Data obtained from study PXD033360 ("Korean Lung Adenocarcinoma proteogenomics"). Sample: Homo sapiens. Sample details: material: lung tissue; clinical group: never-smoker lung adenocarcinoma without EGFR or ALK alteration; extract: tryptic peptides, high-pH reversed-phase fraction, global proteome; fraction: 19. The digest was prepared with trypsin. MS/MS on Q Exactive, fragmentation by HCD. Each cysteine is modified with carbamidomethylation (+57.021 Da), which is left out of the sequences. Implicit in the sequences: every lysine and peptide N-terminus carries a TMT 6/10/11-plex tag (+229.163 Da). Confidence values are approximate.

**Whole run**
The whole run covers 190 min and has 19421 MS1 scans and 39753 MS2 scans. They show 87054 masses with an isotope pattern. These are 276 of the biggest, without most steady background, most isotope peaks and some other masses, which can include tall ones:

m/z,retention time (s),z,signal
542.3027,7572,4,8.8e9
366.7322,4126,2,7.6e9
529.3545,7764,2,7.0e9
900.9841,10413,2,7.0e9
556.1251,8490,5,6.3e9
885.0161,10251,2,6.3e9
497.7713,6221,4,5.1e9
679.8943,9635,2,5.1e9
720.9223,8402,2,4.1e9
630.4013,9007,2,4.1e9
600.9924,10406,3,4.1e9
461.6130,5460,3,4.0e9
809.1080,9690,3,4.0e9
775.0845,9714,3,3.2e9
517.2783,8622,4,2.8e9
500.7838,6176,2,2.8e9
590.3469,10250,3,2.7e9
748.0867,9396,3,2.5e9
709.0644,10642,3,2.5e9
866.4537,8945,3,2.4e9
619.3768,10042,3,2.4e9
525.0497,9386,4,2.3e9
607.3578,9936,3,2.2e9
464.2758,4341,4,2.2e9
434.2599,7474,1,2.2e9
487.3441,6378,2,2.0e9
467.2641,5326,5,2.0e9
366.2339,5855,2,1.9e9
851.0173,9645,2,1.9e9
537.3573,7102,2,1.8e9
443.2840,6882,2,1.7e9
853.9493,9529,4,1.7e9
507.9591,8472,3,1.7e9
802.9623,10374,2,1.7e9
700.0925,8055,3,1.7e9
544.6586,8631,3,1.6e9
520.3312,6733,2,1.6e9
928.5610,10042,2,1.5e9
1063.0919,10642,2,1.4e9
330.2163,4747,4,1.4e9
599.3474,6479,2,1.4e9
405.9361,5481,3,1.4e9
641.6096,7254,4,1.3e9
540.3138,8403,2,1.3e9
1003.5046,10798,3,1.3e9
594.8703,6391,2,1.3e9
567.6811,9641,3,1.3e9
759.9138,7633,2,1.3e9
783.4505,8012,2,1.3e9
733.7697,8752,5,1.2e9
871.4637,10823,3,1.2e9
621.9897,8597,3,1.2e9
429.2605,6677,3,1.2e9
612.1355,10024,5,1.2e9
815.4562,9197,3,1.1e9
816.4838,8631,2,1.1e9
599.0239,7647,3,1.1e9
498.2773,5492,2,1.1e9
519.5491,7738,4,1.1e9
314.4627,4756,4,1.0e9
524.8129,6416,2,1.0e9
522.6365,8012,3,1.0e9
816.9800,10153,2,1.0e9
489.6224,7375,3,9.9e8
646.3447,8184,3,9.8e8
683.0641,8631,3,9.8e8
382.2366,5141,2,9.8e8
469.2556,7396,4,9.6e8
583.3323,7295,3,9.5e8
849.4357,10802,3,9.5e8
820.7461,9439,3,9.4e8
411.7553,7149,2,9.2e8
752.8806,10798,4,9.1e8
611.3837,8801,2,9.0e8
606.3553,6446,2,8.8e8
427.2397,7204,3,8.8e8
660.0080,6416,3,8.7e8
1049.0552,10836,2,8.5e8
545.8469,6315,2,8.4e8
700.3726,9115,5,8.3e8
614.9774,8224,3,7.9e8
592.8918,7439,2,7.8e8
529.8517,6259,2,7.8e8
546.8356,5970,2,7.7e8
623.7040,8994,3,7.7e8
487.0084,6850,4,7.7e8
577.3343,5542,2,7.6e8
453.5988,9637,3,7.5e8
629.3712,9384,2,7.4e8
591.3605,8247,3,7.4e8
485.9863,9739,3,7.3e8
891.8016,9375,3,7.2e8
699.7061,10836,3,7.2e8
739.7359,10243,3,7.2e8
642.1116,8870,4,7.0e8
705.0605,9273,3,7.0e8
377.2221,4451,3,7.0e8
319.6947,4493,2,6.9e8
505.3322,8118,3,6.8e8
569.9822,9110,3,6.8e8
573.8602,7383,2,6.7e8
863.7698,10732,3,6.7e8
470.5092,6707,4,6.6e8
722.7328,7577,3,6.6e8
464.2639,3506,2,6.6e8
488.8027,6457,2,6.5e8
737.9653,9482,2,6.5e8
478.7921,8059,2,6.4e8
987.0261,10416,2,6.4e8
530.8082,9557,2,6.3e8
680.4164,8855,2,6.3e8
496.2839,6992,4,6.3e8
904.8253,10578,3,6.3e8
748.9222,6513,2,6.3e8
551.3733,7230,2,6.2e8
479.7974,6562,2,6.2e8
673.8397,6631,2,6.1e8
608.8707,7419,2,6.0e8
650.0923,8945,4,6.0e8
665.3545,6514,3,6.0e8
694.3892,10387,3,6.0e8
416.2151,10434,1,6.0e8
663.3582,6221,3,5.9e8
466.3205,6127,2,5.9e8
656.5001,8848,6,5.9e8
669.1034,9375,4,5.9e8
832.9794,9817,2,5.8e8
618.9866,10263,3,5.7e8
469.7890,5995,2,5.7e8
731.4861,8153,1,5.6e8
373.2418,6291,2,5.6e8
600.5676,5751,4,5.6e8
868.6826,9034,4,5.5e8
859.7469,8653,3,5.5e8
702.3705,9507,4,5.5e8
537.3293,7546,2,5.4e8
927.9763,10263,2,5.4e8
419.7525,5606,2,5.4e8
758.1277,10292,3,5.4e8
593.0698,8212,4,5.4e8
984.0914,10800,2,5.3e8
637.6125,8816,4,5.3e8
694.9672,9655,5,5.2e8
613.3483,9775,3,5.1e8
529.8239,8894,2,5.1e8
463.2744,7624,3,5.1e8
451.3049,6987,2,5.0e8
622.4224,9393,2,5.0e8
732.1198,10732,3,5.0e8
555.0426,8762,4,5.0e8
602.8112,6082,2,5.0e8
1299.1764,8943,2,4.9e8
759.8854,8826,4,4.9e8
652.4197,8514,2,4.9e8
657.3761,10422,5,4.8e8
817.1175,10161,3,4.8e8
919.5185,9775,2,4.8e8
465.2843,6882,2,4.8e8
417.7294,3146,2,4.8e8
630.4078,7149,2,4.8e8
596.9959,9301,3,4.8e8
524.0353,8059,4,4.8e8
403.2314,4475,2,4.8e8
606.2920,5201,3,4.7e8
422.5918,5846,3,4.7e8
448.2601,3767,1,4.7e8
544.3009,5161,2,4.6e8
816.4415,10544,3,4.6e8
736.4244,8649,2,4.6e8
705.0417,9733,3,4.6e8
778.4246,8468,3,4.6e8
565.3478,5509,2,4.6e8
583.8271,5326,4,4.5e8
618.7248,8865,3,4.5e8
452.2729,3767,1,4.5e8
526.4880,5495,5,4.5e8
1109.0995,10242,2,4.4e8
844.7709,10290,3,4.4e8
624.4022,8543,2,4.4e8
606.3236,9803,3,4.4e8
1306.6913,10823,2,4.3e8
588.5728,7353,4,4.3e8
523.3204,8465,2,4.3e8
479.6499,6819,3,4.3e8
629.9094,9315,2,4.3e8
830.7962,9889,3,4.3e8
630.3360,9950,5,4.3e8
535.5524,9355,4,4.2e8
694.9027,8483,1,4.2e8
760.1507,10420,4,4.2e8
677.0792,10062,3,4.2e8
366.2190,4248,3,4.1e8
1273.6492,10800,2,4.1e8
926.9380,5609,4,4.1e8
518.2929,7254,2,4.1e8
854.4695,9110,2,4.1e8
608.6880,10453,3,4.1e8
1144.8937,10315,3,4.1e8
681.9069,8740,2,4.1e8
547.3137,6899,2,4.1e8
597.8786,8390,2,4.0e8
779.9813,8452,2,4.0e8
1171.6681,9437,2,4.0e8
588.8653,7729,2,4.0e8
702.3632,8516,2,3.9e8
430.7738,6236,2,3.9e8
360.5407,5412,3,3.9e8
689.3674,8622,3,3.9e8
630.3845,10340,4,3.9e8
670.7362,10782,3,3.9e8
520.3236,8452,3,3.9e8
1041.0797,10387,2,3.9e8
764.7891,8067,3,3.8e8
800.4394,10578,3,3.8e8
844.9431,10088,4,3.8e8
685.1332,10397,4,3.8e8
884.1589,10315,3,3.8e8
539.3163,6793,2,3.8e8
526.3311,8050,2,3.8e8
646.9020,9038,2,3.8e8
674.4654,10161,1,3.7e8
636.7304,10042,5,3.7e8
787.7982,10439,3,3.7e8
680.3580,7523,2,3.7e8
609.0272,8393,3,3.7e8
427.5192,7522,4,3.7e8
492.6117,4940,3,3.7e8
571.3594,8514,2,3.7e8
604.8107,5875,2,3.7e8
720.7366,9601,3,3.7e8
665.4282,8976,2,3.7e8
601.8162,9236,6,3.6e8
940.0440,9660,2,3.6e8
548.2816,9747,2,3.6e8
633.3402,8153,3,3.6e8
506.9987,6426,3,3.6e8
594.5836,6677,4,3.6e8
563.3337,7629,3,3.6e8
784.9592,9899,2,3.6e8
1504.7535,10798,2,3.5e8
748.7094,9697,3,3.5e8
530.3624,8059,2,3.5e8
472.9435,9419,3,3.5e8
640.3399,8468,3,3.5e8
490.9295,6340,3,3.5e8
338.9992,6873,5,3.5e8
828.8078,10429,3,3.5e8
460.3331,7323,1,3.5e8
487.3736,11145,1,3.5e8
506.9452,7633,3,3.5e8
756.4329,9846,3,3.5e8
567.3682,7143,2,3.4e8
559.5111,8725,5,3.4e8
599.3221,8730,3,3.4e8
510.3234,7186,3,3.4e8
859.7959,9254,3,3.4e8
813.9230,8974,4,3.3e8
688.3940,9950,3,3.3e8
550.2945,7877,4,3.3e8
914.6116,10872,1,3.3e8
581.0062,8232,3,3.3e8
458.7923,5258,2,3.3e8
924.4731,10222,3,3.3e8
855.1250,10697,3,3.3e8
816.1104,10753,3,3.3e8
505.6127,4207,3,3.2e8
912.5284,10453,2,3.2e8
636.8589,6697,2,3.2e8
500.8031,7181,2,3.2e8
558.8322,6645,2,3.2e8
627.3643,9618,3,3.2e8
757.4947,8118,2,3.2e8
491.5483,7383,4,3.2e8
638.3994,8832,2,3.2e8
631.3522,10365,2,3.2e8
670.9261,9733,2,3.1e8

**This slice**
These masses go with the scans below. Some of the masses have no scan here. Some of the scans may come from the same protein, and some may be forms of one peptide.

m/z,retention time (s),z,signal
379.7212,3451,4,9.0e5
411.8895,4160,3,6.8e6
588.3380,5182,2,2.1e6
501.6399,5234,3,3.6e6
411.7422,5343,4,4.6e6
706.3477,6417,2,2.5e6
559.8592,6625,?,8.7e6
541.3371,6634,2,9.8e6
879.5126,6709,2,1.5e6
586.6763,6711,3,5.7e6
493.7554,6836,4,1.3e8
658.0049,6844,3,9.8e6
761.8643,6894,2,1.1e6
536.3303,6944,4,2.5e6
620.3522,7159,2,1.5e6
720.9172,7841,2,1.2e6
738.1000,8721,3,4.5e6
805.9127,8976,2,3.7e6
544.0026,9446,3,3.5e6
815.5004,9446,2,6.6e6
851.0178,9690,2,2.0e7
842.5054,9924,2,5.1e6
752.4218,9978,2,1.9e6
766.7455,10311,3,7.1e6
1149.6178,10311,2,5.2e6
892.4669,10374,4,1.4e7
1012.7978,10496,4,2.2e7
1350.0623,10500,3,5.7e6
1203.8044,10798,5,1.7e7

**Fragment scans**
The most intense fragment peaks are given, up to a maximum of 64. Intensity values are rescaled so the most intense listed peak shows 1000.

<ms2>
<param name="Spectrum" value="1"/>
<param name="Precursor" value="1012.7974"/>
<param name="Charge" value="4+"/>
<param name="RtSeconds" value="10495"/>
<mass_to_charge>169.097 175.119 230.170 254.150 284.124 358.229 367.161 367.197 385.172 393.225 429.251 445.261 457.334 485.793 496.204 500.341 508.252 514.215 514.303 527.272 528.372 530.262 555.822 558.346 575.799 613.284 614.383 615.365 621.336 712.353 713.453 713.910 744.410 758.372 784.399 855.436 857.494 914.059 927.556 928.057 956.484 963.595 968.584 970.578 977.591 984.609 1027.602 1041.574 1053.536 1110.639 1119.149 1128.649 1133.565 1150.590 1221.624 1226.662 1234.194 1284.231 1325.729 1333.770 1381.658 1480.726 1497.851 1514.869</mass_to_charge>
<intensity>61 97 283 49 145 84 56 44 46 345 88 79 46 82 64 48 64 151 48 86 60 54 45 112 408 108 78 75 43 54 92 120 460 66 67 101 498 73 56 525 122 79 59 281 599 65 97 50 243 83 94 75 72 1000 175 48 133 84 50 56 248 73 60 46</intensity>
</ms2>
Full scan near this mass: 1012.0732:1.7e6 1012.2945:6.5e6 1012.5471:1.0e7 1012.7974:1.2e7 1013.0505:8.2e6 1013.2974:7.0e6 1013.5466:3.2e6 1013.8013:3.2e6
Candidate: QSLGELIGTLNAAKVPADTEVVCAPPTAYIDFAR via the M+2 peak
Probability: 99%
Peak annotations:
175.119: y1
393.225: y3
508.252: y4
621.336: y5
784.399: y6
855.436: y7
956.484: y8
1053.536: y9
527.272: y9++
1150.590: y10
575.799: y10++
1221.624: y11
1381.658: y12
1480.726: y13
358.229: b1
445.261: b2
558.346: b3
615.365: b4
744.410: b5
857.494: b6
970.578: b7
1027.602: b8
1128.649: b9
1497.851: b13
928.057: b14++
977.591: b15++
1119.149: b18++
1234.194: b20++
1133.565: y10-NH3
1110.639: b9-H2O
968.584: b15-H2O++
169.097: int. PA
284.124: int. PAD
367.197: int. APPT
385.172: int. PADT
457.334: int. KV
500.341: int. AAK
514.215: int. PADTE
528.372: int. AKV
530.262: int. PPTAY
613.284: int. PADTEV
614.383: int. NAAK
230.170: cleaved tag

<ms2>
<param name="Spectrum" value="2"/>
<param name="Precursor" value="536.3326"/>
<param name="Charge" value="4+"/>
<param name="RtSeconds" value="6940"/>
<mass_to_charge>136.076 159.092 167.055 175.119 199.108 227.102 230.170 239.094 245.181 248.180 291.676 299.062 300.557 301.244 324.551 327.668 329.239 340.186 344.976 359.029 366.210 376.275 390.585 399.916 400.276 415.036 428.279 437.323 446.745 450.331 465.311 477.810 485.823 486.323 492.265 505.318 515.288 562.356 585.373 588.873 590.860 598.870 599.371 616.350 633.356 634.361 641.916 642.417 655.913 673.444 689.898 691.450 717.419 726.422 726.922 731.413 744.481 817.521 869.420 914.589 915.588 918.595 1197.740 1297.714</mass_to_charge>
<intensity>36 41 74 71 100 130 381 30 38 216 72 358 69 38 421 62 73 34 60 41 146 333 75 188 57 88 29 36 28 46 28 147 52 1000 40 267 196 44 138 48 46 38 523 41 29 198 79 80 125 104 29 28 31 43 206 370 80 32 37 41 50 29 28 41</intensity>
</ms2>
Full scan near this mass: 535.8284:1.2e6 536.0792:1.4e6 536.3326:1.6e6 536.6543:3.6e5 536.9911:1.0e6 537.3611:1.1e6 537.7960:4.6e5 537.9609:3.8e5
Candidate: RKLDPEIVPEEK via the M+2 peak
Probability: 99%
Peak annotations:
376.275: y1
505.318: y2
634.361: y3
731.413: y4
366.210: y4++
486.323: b4++
324.551: b4+++
1197.740: b6
599.371: b6++
399.916: b6+++
655.913: b7++
616.350: y3-H2O
477.810: b4-NH3++
590.860: b6-NH3++
199.108: int. PE-CO
227.102: int. PE
340.186: int. PEI
230.170: cleaved tag

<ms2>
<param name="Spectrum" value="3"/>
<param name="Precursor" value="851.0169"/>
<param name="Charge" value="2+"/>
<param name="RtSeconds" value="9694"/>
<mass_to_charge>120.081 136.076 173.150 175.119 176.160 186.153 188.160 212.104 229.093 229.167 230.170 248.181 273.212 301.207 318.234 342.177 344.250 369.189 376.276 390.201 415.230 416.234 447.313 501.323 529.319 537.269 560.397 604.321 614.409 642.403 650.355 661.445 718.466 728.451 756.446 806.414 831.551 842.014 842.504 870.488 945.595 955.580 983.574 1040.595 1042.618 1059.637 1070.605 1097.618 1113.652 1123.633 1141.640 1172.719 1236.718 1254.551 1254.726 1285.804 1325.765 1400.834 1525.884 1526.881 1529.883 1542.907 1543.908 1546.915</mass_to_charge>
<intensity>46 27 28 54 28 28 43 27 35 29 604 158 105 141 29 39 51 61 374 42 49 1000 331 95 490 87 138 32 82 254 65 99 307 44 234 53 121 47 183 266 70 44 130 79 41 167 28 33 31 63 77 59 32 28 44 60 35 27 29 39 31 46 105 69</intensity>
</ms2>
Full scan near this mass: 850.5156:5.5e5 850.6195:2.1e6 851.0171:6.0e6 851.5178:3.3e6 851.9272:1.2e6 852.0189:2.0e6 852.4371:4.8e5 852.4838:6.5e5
Candidate: ADLINNLGTIAK
Probability: 99%
Peak annotations:
376.276: y1
447.313: y2
560.397: y3
661.445: y4
718.466: y5
831.551: y6
945.595: y7
1059.637: y8
1172.719: y9
1285.804: y10
1400.834: y11
301.207: b1
416.234: b2
529.319: b3
642.403: b4
756.446: b5
870.488: b6
983.574: b7
1040.595: b8
1141.640: b9
1254.726: b10
1325.765: b11
1042.618: y8-NH3
1123.633: b9-H2O
1236.718: b10-H2O
273.212: a1
501.323: a3
614.409: a4
728.451: a5
955.580: a7
1113.652: a9
842.014: p-H2O++
842.504: p-NH3++
229.093: int. NN
342.177: int. INN
230.170: cleaved tag

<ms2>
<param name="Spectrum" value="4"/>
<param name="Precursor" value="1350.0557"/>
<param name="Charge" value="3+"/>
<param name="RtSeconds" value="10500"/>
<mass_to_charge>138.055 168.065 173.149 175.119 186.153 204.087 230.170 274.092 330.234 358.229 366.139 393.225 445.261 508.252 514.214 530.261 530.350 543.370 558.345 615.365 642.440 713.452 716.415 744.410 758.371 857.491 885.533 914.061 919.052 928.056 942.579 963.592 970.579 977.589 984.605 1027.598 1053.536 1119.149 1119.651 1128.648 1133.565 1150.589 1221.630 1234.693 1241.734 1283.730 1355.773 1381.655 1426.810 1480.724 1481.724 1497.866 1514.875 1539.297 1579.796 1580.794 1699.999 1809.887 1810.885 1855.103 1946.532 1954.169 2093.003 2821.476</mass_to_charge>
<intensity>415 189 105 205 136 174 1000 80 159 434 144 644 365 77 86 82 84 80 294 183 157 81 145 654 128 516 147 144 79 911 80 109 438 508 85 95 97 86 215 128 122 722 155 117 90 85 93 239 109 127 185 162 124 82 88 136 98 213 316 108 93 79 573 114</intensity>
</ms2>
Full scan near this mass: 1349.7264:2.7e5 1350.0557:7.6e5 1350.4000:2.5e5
Candidate: QSLGELIGTLNAAKVPADTEVVCAPPTAYIDFAR via the M+2 peak
Probability: 99%
Peak annotations:
175.119: y1
393.225: y3
508.252: y4
1053.536: y9
1150.589: y10
1221.630: y11
1381.655: y12
1480.724: y13
1579.796: y14
1809.887: y16
2093.003: y19
358.229: b1
445.261: b2
558.345: b3
615.365: b4
744.410: b5
857.491: b6
970.579: b7
1027.598: b8
1128.648: b9
1241.734: b10
1355.773: b11
1426.810: b12
1855.103: b14
928.056: b14++
1954.169: b15
977.589: b15++
1119.149: b18++
1283.730: b21++
1133.565: y10-NH3
919.052: b14-H2O++
330.234: a1
530.350: a3
716.415: a5
942.579: a7
514.214: int. PADTE
530.261: int. PPTAY
230.170: cleaved tag
1119.651: b18++ isotope
1481.724: y13 isotope
1580.794: y14 isotope
1810.885: y16 isotope

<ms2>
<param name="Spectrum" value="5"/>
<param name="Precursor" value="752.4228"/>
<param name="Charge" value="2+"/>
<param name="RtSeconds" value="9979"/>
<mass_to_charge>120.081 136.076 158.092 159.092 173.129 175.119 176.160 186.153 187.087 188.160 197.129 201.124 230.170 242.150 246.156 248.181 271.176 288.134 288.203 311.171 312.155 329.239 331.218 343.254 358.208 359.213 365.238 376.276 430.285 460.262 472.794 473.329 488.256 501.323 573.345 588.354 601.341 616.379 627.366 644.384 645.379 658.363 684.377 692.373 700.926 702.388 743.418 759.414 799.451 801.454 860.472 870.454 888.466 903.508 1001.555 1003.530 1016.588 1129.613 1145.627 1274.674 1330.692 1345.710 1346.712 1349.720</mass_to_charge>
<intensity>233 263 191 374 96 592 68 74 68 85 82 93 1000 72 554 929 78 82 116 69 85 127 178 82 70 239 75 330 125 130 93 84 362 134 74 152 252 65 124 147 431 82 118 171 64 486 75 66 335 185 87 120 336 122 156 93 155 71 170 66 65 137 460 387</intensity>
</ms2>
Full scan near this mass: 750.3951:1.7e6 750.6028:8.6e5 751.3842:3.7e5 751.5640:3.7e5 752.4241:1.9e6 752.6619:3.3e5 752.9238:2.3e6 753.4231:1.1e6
Candidate: EELTWLQSLR
Probability: 99%
Peak annotations:
175.119: y1
288.203: y2
616.379: y5
903.508: y7
1016.588: y8
1145.627: y9
359.213: b1
488.256: b2
601.341: b3
702.388: b4
888.466: b5
1001.555: b6
1129.613: b7
158.092: y1-NH3
271.176: y2-NH3
358.208: y3-NH3
684.377: b4-H2O
870.454: b5-H2O
331.218: a1
460.262: a2
573.345: a3
860.472: a5
743.418: p-H2O++
159.092: imm(W)
230.170: cleaved tag

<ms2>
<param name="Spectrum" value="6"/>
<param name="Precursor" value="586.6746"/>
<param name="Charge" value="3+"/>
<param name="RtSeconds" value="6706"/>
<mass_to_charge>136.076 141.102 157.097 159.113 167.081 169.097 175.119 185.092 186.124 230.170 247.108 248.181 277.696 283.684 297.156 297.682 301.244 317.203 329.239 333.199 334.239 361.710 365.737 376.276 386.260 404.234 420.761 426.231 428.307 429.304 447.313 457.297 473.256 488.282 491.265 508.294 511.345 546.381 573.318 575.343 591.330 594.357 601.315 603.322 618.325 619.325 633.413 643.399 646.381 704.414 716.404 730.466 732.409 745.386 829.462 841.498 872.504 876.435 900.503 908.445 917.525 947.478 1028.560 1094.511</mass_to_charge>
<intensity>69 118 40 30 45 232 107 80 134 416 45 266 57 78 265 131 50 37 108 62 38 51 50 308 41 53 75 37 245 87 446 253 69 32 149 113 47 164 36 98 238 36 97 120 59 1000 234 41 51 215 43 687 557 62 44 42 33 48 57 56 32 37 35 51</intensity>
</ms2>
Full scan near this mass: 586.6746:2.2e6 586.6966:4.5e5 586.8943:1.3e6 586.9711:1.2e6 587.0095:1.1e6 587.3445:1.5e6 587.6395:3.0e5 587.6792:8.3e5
Candidate: SSSQIPAQPSVAK
Probability: 99%
Peak annotations:
376.276: y1
447.313: y2
546.381: y3
633.413: y4
730.466: y5
365.737: y5++
317.203: b1
404.234: b2
491.265: b3
619.325: b4
732.409: b5
829.462: b6
900.503: b7
1028.560: b8
429.304: y2-H2O
841.498: y6-NH3
420.761: y6-H2O++
473.256: b3-H2O
601.315: b4-H2O
591.330: a4
704.414: a5
872.504: a7
141.102: int. PA-CO
157.097: int. PS-CO
167.081: int. PS-H2O
169.097: int. PA
185.092: int. PS
297.156: int. PAQ
230.170: cleaved tag

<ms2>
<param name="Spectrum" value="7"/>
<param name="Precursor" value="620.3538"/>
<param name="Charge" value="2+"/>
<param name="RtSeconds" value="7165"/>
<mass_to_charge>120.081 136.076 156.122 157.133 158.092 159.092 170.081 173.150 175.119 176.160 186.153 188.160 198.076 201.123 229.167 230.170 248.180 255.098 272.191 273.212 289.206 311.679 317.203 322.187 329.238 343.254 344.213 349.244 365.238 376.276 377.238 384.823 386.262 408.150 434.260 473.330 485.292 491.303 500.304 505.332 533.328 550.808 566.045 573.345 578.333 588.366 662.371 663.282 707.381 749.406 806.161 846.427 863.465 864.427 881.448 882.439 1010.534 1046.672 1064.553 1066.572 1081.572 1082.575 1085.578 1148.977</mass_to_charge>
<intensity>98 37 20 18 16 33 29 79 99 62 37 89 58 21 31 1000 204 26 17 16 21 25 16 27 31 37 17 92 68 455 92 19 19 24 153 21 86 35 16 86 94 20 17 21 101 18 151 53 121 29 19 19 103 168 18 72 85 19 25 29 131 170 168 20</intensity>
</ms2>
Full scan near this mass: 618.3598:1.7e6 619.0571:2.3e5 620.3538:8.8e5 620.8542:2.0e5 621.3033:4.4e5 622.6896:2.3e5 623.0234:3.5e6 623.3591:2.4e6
Candidate: FGVESDK
Probability: 99%
Peak annotations:
376.276: y1
491.303: y2
578.333: y3
707.381: y4
863.465: y6
377.238: b1
434.260: b2
533.328: b3
662.371: b4
749.406: b5
864.427: b6
846.427: b6-H2O
349.244: a1
505.332: a3
120.081: imm(F)
230.170: cleaved tag

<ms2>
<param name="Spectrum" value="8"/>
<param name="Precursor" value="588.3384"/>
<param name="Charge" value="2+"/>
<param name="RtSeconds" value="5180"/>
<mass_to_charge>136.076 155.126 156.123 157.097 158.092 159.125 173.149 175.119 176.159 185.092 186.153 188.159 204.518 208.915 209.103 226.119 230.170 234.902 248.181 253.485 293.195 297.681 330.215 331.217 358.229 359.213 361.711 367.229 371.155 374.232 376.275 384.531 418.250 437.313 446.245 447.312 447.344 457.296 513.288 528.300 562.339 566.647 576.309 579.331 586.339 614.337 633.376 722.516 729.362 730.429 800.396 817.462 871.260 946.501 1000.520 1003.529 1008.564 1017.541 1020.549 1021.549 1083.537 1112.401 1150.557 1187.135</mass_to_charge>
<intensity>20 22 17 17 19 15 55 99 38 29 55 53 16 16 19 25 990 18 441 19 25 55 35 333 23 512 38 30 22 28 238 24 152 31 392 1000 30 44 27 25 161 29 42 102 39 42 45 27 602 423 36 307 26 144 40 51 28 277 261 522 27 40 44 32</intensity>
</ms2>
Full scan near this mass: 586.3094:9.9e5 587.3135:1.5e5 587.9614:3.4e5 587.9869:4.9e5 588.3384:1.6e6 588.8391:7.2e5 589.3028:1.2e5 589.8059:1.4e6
Candidate: ESPADAK
Probability: 99%
Peak annotations:
376.275: y1
447.312: y2
562.339: y3
633.376: y4
730.429: y5
817.462: y6
359.213: b1
446.245: b2
614.337: b4
729.362: b5
800.396: b6
331.217: a1
418.250: a2
586.339: a4
579.331: p-H2O++
157.097: int. SP-CO
185.092: int. SP
371.155: int. SPAD
230.170: cleaved tag

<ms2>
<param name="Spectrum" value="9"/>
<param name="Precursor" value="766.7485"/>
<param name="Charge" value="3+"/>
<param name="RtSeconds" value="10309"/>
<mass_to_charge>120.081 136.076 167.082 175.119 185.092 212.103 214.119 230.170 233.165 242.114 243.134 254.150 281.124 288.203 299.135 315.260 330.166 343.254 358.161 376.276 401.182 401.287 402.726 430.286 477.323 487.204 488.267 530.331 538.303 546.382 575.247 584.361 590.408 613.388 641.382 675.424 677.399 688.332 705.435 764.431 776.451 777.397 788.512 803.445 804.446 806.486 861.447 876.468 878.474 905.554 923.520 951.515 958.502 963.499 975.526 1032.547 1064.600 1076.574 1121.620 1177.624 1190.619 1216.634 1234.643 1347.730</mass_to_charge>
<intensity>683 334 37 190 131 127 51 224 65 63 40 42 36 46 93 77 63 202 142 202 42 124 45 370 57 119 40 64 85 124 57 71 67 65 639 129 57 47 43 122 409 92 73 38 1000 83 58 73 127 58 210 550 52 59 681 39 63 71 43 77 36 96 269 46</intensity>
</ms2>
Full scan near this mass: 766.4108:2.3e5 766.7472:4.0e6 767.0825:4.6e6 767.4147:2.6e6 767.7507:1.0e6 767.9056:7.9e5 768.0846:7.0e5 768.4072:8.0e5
Candidate: LSPGGYFIGTTPNSFELIR
Probability: 99%
Peak annotations:
175.119: y1
288.203: y2
401.287: y3
530.331: y4
677.399: y5
764.431: y6
878.474: y7
975.526: y8
488.267: y8++
1076.574: y9
1177.624: y10
1234.643: y11
1347.730: y12
343.254: b1
430.286: b2
584.361: b4
641.382: b5
804.446: b6
951.515: b7
1064.600: b8
1121.620: b9
861.447: y7-NH3
958.502: y8-NH3
1216.634: y11-H2O
315.260: a1
613.388: a5
776.451: a6
923.520: a7
167.082: int. SP-H2O
185.092: int. SP
212.103: int. PN
242.114: int. SPG
243.134: int. EL
281.124: int. PNS-H2O
299.135: int. PNS
575.247: int. PNSFE
688.332: int. PNSFEL
120.081: imm(F)
136.076: imm(Y)
230.170: cleaved tag

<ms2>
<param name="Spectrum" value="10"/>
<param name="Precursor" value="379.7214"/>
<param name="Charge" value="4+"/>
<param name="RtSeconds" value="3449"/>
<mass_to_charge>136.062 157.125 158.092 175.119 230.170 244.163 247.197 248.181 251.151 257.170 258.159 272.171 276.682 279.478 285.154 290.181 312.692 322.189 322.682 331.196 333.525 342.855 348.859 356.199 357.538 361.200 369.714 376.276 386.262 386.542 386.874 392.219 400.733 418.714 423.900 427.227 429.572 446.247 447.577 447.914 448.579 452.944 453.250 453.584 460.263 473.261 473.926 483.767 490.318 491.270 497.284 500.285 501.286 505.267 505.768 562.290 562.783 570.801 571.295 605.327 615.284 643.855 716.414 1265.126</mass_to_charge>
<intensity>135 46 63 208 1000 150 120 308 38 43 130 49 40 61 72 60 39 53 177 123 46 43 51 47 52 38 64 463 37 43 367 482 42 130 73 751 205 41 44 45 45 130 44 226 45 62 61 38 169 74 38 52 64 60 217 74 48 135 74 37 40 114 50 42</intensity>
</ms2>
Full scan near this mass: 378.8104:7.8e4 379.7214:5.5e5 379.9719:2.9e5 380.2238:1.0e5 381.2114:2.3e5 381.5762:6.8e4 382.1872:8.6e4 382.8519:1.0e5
Candidate: REERPENK
Probability: 75%
Peak annotations:
376.276: y1
490.318: y2
716.414: y4
501.286: y6++
258.159: b2++
322.682: b3++
400.733: b4++
342.855: b6+++
570.801: b7++
392.219: b4-NH3++
505.267: b6-NH3++
562.290: b7-NH3++
230.170: cleaved tag

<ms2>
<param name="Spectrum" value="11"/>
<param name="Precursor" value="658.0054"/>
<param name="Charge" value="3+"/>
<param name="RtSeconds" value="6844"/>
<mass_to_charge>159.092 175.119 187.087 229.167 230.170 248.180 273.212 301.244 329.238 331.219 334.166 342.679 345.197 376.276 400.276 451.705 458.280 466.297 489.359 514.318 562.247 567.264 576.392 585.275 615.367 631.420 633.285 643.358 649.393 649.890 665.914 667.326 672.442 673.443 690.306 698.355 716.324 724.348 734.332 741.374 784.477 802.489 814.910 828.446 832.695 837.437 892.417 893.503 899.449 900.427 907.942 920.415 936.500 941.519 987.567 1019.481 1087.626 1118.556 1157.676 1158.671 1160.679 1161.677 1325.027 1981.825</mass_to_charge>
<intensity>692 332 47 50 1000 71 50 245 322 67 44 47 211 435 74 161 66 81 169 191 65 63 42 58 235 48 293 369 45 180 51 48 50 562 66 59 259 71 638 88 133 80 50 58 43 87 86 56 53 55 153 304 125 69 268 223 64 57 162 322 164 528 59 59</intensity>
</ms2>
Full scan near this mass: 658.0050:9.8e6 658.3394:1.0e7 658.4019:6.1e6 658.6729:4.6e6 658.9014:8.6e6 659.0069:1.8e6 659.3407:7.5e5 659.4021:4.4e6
Candidate: DCGATWVVLGHSERR
Probability: 99%
Peak annotations:
175.119: y1
331.219: y2
342.679: y5++
741.374: y6
345.197: b1
562.247: b3
633.285: b4
734.332: b5
920.415: b6
1019.481: b7
1118.556: b8
899.449: b14++
667.326: y5-NH3
334.166: y5-NH3++
724.348: y6-NH3
837.437: y7-NH3
936.500: y8-NH3
716.324: b5-H2O
892.417: a6
159.092: imm(W)
230.170: cleaved tag

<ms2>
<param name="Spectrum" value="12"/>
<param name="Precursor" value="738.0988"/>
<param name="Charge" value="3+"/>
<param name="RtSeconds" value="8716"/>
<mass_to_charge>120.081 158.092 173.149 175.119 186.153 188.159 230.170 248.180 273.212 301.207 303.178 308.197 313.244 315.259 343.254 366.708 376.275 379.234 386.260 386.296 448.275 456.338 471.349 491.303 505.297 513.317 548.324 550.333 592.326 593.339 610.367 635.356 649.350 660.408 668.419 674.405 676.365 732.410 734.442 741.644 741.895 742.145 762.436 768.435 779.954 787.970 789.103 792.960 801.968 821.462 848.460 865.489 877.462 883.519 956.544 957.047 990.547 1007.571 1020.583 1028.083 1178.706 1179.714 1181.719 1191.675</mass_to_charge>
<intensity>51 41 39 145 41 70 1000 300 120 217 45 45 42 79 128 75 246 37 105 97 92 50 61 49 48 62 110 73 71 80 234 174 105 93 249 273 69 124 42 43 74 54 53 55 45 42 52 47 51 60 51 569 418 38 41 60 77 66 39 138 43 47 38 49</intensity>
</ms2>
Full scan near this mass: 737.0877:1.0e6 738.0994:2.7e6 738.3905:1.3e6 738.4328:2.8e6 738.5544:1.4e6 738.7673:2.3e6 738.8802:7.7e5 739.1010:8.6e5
Candidate: AFGSGIDIKPGTPPIAGR
Probability: 99%
Peak annotations:
175.119: y1
303.178: y3
513.317: y5
610.367: y6
768.435: y8
865.489: y9
668.419: y11++
956.544: y17++
301.207: b1
448.275: b2
505.297: b3
592.326: b4
649.350: b5
762.436: b6
877.462: b7
990.547: b8
674.405: b9++
801.968: b12++
158.092: y1-NH3
593.339: y6-NH3
848.460: y9-NH3
792.960: b12-H2O++
273.212: a1
734.442: a6
308.197: int. PPI
379.234: int. PPIA
471.349: int. IK
120.081: imm(F)
230.170: cleaved tag
957.047: y17++ isotope

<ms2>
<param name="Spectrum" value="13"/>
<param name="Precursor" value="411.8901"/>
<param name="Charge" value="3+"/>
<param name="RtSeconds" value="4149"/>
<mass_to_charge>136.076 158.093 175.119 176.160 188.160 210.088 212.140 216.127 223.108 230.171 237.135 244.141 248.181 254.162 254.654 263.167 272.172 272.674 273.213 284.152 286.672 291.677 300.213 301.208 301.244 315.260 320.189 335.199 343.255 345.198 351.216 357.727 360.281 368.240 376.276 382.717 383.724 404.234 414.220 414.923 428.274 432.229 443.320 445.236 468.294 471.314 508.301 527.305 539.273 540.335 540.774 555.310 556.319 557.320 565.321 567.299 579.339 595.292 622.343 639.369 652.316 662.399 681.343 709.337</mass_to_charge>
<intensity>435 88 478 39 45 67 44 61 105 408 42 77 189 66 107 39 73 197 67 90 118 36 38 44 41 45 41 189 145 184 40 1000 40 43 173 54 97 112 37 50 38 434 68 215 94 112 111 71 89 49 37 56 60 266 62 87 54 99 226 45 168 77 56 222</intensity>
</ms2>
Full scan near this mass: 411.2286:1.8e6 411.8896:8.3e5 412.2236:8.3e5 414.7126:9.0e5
Candidate: DSYGGPPRR
Probability: 99%
Peak annotations:
175.119: y1
428.274: y3
263.167: y4++
291.677: y5++
639.369: y6
320.189: y6++
445.236: y8++
345.198: b1
432.229: b2
595.292: b3
652.316: b4
709.337: b5
158.093: y1-NH3
508.301: y4-NH3
254.654: y4-NH3++
565.321: y5-NH3
622.343: y6-NH3
414.220: b2-H2O
404.234: a2
567.299: a3
681.343: a5
254.162: int. PR
351.216: int. PPR
136.076: imm(Y)
230.171: cleaved tag

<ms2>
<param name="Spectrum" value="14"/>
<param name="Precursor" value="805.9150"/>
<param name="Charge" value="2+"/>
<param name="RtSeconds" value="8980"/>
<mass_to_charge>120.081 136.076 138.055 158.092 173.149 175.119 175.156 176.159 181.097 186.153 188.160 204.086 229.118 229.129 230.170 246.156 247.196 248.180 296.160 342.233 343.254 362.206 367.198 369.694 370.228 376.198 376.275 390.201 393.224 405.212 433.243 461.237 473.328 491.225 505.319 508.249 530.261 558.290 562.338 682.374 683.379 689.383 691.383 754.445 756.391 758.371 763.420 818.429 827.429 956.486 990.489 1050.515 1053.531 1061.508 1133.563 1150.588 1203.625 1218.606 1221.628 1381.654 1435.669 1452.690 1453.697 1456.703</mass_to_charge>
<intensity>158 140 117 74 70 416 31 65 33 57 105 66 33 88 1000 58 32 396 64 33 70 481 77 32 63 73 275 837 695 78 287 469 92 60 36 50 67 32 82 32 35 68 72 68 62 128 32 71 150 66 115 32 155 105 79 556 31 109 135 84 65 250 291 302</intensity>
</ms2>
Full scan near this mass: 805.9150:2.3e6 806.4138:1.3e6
Candidate: CAPPTAYIDFAR
Probability: 99%
Peak annotations:
175.119: y1
246.156: y2
393.224: y3
508.249: y4
956.486: y8
1053.531: y9
1150.588: y10
1221.628: y11
390.201: b1
461.237: b2
558.290: b3
756.391: b5
827.429: b6
990.489: b7
1218.606: b9
158.092: y1-NH3
229.129: y2-NH3
376.198: y3-NH3
491.225: y4-NH3
1133.563: y10-NH3
1203.625: y11-H2O
362.206: a1
433.243: a2
229.118: int. ID
296.160: int. PPT
367.198: int. APPT
530.261: int. PPTAY
120.081: imm(F)
136.076: imm(Y)
230.170: cleaved tag

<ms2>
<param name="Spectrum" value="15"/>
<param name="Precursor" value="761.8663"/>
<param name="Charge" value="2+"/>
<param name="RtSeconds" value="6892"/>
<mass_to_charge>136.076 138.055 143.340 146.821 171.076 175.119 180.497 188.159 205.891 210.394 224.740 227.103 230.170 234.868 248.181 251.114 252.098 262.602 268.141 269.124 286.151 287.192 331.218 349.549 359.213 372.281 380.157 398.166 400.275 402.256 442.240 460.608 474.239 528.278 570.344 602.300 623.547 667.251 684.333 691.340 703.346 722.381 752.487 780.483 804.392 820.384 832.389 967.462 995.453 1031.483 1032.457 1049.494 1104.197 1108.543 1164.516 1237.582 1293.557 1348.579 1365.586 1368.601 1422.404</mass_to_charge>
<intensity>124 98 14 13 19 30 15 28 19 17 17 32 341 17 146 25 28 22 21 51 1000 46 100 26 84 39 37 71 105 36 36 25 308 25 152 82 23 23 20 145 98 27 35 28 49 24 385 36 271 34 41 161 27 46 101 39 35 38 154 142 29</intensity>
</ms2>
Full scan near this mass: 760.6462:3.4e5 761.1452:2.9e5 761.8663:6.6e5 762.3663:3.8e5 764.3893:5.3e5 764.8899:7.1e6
Candidate: EDQTEYLEE(-18.01)R
Probability: 90%
Peak annotations:
175.119: y1
286.151: y2
528.278: y4
691.340: y5
820.384: y6
1049.494: y8
1164.516: y9
359.213: b1
474.239: b2
602.300: b3
703.346: b4
832.389: b5
995.453: b6
1108.543: b7
1237.582: b8
268.141: y2-H2O
269.124: y2-NH3
398.166: y3-NH3
1031.483: y8-H2O
1032.457: y8-NH3
331.218: a1
804.392: a5
967.462: a6
136.076: imm(Y)
230.170: cleaved tag

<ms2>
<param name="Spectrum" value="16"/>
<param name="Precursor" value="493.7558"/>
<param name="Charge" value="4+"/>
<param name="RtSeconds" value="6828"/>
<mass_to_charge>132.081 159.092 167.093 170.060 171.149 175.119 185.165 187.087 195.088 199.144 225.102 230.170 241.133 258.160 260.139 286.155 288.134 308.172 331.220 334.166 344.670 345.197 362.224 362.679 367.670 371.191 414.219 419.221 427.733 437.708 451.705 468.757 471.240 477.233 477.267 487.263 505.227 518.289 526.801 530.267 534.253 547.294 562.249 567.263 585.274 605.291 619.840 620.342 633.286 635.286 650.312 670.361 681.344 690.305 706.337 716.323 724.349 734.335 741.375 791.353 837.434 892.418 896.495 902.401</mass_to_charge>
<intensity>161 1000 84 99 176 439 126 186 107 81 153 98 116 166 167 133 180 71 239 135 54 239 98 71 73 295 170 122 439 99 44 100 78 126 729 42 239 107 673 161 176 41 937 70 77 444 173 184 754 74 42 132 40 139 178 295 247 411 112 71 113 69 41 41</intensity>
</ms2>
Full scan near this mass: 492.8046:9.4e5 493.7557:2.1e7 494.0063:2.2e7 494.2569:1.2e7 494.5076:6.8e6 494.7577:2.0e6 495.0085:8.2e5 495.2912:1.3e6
Same neutral mass as scan 11, at another charge and at about the same time. Recurring here: scan 11's b1, b3, b4, b5, y1, y2 and y6.
Candidate: DCGATWVVLGHSERR
Probability: 99%
Peak annotations:
175.119: y1
331.220: y2
547.294: y4
741.375: y6
371.191: y6++
427.733: y7++
477.267: y8++
526.801: y9++
619.840: y10++
670.361: y11++
345.197: b1
505.227: b2
562.249: b3
633.286: b4
734.335: b5
530.267: y4-NH3
334.166: y5-NH3++
724.349: y6-NH3
362.679: y6-NH3++
837.434: y7-NH3
419.221: y7-NH3++
468.757: y8-NH3++
518.289: y9-NH3++
716.323: b5-H2O
902.401: b6-H2O
477.233: a2
534.253: a3
605.291: a4
706.337: a5
167.093: int. GH-CO
171.149: int. VV-CO
195.088: int. GH
199.144: int. VV
258.160: int. WV-CO
260.139: int. TW-CO
286.155: int. WV
288.134: int. TW
308.172: int. LGH
159.092: imm(W)
230.170: cleaved tag
620.342: y10++ isotope

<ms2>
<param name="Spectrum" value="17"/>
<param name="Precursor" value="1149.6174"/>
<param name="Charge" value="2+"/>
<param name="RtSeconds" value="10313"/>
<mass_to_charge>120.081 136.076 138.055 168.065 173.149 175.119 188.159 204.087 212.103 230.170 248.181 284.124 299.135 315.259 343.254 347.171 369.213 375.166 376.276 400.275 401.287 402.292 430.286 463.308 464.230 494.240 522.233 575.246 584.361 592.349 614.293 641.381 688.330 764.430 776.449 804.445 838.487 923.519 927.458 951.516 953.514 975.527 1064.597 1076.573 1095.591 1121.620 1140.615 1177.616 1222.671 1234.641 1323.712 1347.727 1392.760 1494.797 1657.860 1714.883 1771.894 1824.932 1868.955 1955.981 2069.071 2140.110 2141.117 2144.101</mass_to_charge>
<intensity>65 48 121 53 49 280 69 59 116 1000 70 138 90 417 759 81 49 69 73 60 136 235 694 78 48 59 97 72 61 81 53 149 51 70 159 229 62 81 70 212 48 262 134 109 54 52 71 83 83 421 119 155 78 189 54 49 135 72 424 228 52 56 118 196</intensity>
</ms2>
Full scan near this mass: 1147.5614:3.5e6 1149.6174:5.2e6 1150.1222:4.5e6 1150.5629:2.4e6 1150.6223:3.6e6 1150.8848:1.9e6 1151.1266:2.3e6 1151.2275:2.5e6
The same neutral mass as scan 9, at another charge and at about the same time. Shared peaks include that scan's y1, y3, y6, y8, y9, y10, y11 and y12.
Candidate: LSPGGYFIGTTPNSFELIR
Probability: 99%
Peak annotations:
175.119: y1
401.287: y3
764.430: y6
975.527: y8
1076.573: y9
1177.616: y10
1234.641: y11
1347.727: y12
1494.797: y13
1657.860: y14
1714.883: y15
1771.894: y16
1868.955: y17
1955.981: y18
343.254: b1
430.286: b2
584.361: b4
641.381: b5
804.445: b6
951.516: b7
1064.597: b8
1121.620: b9
1222.671: b10
1323.712: b11
315.259: a1
402.292: a2
776.449: a6
923.519: a7
1140.615: p-H2O++
212.103: int. PN
299.135: int. PNS
375.166: int. PGGY
522.233: int. PGGYF
575.246: int. PNSFE
688.330: int. PNSFEL
120.081: imm(F)
136.076: imm(Y)
230.170: cleaved tag

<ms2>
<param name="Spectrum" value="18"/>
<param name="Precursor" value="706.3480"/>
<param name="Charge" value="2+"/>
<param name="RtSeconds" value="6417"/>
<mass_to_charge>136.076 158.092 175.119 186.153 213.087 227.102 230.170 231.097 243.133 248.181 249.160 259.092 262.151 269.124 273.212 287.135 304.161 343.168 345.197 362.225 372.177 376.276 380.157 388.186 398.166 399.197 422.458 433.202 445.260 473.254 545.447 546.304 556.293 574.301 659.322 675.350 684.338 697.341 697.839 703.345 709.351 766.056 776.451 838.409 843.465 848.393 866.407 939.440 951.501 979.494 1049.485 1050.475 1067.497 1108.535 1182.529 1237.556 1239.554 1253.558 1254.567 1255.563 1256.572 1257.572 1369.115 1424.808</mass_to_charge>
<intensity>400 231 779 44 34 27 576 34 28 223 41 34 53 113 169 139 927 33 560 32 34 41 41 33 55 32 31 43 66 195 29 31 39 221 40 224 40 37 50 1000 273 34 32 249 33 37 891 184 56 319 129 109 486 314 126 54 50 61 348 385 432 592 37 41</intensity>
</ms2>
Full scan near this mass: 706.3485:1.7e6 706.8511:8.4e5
Candidate: DQTEYLEER
Probability: 99%
Peak annotations:
175.119: y1
304.161: y2
433.202: y3
709.351: y5
939.440: y7
1067.497: y8
345.197: b1
473.254: b2
574.301: b3
703.345: b4
866.407: b5
979.494: b6
1108.535: b7
158.092: y1-NH3
287.135: y2-NH3
1049.485: y8-H2O
1050.475: y8-NH3
556.293: b3-H2O
848.393: b5-H2O
445.260: a2
546.304: a3
675.350: a4
838.409: a5
951.501: a6
697.341: p-H2O++
697.839: p-NH3++
213.087: int. TE-H2O
231.097: int. TE
243.133: int. LE
259.092: int. EE
372.177: int. LEE
136.076: imm(Y)
230.170: cleaved tag

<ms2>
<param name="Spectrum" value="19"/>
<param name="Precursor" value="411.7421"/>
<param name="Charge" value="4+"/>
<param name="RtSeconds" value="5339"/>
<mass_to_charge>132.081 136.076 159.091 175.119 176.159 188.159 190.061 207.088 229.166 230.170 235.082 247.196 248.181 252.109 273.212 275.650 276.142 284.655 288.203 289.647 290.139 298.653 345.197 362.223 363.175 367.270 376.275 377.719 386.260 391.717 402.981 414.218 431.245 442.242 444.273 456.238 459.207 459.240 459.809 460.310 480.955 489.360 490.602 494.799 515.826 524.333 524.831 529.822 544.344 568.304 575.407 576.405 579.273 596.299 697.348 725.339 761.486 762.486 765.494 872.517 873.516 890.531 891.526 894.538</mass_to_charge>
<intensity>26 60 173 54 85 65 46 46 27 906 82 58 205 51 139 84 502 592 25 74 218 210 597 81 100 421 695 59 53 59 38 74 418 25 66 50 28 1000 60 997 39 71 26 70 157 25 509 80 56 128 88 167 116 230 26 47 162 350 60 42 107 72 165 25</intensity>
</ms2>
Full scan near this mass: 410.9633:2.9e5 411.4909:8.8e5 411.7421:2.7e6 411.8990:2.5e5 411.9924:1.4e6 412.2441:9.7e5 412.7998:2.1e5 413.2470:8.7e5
Candidate: DNHEWKK
Probability: 99%
Peak annotations:
376.275: y1
367.270: y2++
460.310: y3++
524.831: y4++
345.197: b1
459.240: b2
596.299: b3
298.653: b3++
725.339: b4
363.175: b4++
515.826: y4-H2O++
579.273: b3-NH3
289.647: b3-H2O++
290.139: b3-NH3++
431.245: a2
568.304: a3
697.348: a4
252.109: int. NH
544.344: int. WK
159.091: imm(W)
230.170: cleaved tag

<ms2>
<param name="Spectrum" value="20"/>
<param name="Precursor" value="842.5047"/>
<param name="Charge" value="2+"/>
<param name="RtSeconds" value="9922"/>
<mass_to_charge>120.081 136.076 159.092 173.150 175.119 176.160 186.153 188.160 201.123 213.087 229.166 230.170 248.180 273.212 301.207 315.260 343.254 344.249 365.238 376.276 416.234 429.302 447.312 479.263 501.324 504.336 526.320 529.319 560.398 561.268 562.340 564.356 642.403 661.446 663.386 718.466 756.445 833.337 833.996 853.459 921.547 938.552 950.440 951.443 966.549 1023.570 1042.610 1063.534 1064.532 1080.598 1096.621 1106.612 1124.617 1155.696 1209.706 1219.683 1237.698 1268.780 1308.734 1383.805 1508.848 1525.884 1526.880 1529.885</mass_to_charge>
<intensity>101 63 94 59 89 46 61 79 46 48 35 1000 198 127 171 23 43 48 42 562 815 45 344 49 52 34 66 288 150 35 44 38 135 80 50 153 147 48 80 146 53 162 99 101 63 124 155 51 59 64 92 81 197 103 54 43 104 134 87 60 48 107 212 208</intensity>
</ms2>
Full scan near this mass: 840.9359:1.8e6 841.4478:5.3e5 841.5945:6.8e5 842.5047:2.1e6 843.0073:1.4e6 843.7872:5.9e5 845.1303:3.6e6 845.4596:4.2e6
Against scan 3, this peptide measures about 17.02 Da lighter. Recurring here: that scan's b3, b4, b5, y1, y2, y3, y4 and y5. Moved by the same mass: scan 3's b6 to 853.459, b7 to 966.549, b8 to 1023.570, b9 to 1124.617, b10 to 1237.698.
Candidate: ADLINN(-17.03)LGTIAK
Probability: 75%
Peak annotations:
376.276: y1
447.312: y2
560.398: y3
661.446: y4
718.466: y5
1042.610: y8
1155.696: y9
1268.780: y10
1383.805: y11
301.207: b1
416.234: b2
529.319: b3
642.403: b4
756.445: b5
853.459: b6
966.549: b7
1023.570: b8
1124.617: b9
1237.698: b10
1308.734: b11
429.302: y2-H2O
1106.612: b9-H2O
1219.683: b10-H2O
273.212: a1
501.324: a3
938.552: a7
1096.621: a9
1209.706: a10
833.996: p-NH3++
230.170: cleaved tag

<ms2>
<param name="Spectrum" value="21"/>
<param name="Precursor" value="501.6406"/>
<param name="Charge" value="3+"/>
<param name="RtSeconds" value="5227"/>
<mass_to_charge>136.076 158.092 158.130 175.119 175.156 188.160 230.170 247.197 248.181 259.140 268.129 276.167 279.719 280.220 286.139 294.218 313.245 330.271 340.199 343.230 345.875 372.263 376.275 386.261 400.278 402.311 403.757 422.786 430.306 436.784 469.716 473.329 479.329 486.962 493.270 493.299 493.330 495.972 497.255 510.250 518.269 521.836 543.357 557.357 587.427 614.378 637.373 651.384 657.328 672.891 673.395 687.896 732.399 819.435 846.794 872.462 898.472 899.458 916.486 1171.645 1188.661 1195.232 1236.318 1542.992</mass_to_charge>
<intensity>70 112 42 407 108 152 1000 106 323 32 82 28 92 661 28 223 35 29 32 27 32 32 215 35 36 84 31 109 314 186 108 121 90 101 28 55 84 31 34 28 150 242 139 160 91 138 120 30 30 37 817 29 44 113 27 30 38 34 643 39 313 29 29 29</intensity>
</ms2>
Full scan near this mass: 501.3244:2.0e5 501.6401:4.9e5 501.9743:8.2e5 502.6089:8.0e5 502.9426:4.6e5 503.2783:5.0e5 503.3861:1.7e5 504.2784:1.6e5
Candidate: KPSTLGANTR
Probability: 99%
Peak annotations:
175.119: y1
276.167: y2
518.269: y5
732.399: y7
819.435: y8
916.486: y9
587.427: b1
294.218: b1++
386.261: b3++
436.784: b4++
493.330: b5++
521.836: b6++
557.357: b7++
614.378: b8++
158.092: y1-NH3
259.140: y2-NH3
898.472: y9-H2O
899.458: y9-NH3
268.129: int. PST-H2O
286.139: int. PST
230.170: cleaved tag

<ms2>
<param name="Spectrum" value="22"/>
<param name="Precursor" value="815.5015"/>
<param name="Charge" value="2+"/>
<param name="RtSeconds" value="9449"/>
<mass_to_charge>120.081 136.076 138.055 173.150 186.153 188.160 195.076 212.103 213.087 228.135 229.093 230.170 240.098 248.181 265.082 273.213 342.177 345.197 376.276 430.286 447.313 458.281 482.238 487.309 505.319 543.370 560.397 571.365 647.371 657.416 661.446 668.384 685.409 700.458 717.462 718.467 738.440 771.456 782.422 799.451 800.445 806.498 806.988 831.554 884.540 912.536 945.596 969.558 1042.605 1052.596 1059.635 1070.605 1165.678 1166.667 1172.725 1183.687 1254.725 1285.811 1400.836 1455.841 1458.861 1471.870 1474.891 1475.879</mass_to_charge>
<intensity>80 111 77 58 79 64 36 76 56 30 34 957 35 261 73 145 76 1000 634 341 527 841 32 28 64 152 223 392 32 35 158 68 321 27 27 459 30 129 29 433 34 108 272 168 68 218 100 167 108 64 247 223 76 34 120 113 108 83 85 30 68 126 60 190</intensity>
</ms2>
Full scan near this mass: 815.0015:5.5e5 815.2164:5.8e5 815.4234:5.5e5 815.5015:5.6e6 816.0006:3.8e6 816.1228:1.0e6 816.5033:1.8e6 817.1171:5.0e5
Against scan 3, the neutral mass is about 71.03 Da lighter. Shared peaks include that scan's y3, y4, y5, y6, y7, y8, y9 and y10. Shifted by that mass: that scan's b2 to 345.197 (b1 here), b3 to 458.281 (b2 here), b4 to 571.365 (b3 here), b5 to 685.409 (b4 here), b6 to 799.451 (b5 here).
Candidate: DLINNLGTIAK
Probability: 99%
Peak annotations:
376.276: y1
447.313: y2
560.397: y3
661.446: y4
718.467: y5
831.554: y6
945.596: y7
1059.635: y8
1172.725: y9
1285.811: y10
345.197: b1
458.281: b2
571.365: b3
685.409: b4
799.451: b5
912.536: b6
969.558: b7
1070.605: b8
1183.687: b9
1254.725: b10
700.458: y5-H2O
1042.605: y8-NH3
668.384: b4-NH3
782.422: b5-NH3
1052.596: b8-H2O
1165.678: b9-H2O
1166.667: b9-NH3
430.286: a2
543.370: a3
657.416: a4
771.456: a5
884.540: a6
806.498: p-H2O++
806.988: p-NH3++
228.135: int. IN
229.093: int. NN
342.177: int. INN
230.170: cleaved tag

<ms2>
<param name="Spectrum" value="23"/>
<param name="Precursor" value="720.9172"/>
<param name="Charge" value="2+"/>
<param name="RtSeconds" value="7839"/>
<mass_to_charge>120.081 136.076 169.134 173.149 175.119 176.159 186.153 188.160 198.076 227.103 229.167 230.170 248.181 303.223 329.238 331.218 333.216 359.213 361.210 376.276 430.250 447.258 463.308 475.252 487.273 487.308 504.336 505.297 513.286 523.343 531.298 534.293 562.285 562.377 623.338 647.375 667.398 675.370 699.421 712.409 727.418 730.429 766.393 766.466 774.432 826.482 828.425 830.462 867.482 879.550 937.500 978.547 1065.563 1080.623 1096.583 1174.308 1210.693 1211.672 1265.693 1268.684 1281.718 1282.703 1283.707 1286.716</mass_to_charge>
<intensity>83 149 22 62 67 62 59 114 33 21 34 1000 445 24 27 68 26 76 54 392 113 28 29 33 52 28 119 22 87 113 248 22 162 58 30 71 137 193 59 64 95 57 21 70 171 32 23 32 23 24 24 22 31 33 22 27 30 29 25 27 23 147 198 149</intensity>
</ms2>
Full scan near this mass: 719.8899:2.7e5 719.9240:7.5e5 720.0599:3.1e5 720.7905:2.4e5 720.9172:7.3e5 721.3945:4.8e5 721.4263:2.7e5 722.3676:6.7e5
Candidate: MNSIVYQK
Probability: 99%
Peak annotations:
376.276: y1
504.336: y2
667.398: y3
766.466: y4
879.550: y5
1080.623: y7
361.210: b1
475.252: b2
562.285: b3
675.370: b4
774.432: b5
937.500: b6
1065.563: b7
487.308: y2-NH3
333.216: a1
447.258: a2
534.293: a3
647.375: a4
712.409: p-NH3++
136.076: imm(Y)
230.170: cleaved tag

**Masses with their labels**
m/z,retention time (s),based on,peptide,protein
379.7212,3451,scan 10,REERPENK (uncertain),"PRRC2C, if the peptide is right"
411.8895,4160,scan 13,DSYGGPPRR,RBMX (or a close relative)
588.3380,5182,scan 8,ESPADAK,RBMX (or a close relative)
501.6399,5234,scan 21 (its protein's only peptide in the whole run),KPSTLGANTR,UGT2A3 (rests on one peptide)
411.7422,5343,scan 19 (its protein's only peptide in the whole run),DNHEWKK,RNASET2 (rests on one peptide)
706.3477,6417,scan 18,DQTEYLEER,HSP90AA1 (or a close relative)
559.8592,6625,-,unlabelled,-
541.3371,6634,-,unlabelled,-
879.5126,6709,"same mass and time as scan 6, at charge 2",SSSQIPAQPSVAK,PRRC2C
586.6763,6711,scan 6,SSSQIPAQPSVAK,PRRC2C
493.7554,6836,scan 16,DCGATWVVLGHSERR,TPI1
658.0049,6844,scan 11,DCGATWVVLGHSERR,TPI1
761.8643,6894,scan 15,EDQTEYLEE(-18.01)R,HSP90AA1 (or a close relative)
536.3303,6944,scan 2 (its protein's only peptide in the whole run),RKLDPEIVPEEK via the M+2 peak,RNMT (rests on one peptide)
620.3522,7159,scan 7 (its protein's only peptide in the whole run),FGVESDK,PCM1 (rests on one peptide)
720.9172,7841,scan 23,MNSIVYQK,PRRC2C
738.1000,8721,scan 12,AFGSGIDIKPGTPPIAGR,PRRC2C
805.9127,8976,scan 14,CAPPTAYIDFAR,TPI1
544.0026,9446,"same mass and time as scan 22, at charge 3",DLINNLGTIAK,HSP90AA1 (or a close relative)
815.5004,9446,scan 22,DLINNLGTIAK,HSP90AA1 (or a close relative)
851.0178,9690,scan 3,ADLINNLGTIAK,HSP90AA1 (or a close relative)
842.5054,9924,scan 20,ADLINN(-17.03)LGTIAK (uncertain),"HSP90AA1 (or a close relative), if the peptide is right"
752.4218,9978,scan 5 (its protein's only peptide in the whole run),EELTWLQSLR,TEX10 (rests on one peptide)
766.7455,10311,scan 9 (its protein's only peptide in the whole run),LSPGGYFIGTTPNSFELIR,RNMT (rests on one peptide)
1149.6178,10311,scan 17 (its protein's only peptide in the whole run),LSPGGYFIGTTPNSFELIR,RNMT (rests on one peptide)
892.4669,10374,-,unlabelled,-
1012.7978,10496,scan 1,QSLGELIGTLNAAKVPADTEVVCAPPTAYIDFAR via the M+2 peak,TPI1
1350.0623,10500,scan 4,QSLGELIGTLNAAKVPADTEVVCAPPTAYIDFAR via the M+2 peak,TPI1
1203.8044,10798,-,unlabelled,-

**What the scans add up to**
- Scans 1, 4, 11, 14 and 16: 3 peptides of Triosephosphate isomerase (TPI1, P60174). These scans cover residues 20-53 and 86-100 of its 249 residues.
- Scans 2, 9 and 17: 2 peptides of mRNA cap guanine-N(7) methyltransferase (RNMT, O43148). These scans cover residues 82-93 and 308-326 of its 476 residues.
- Scans 3, 15, 18 and 22: 4 peptides of Heat shock protein HSP 90-alpha (HSP90AA1, P07900). These scans cover residues 101-112 and 192-201 of its 732 residues. Each could also come from a close relative. Scan 20 may belong here too.
- Scans 6, 12 and 23: 3 peptides of Protein PRRC2C (PRRC2C, Q9Y520). These scans cover residues 375-387, 2662-2679 and 2702-2709 of its 2896 residues. Scan 10 may belong here too.
- Scans 8 and 13: 2 peptides of RNA-binding motif protein, X chromosome (RBMX, P38159). These scans cover residues 57-63 and 188-196 of its 391 residues. Each could also come from a close relative.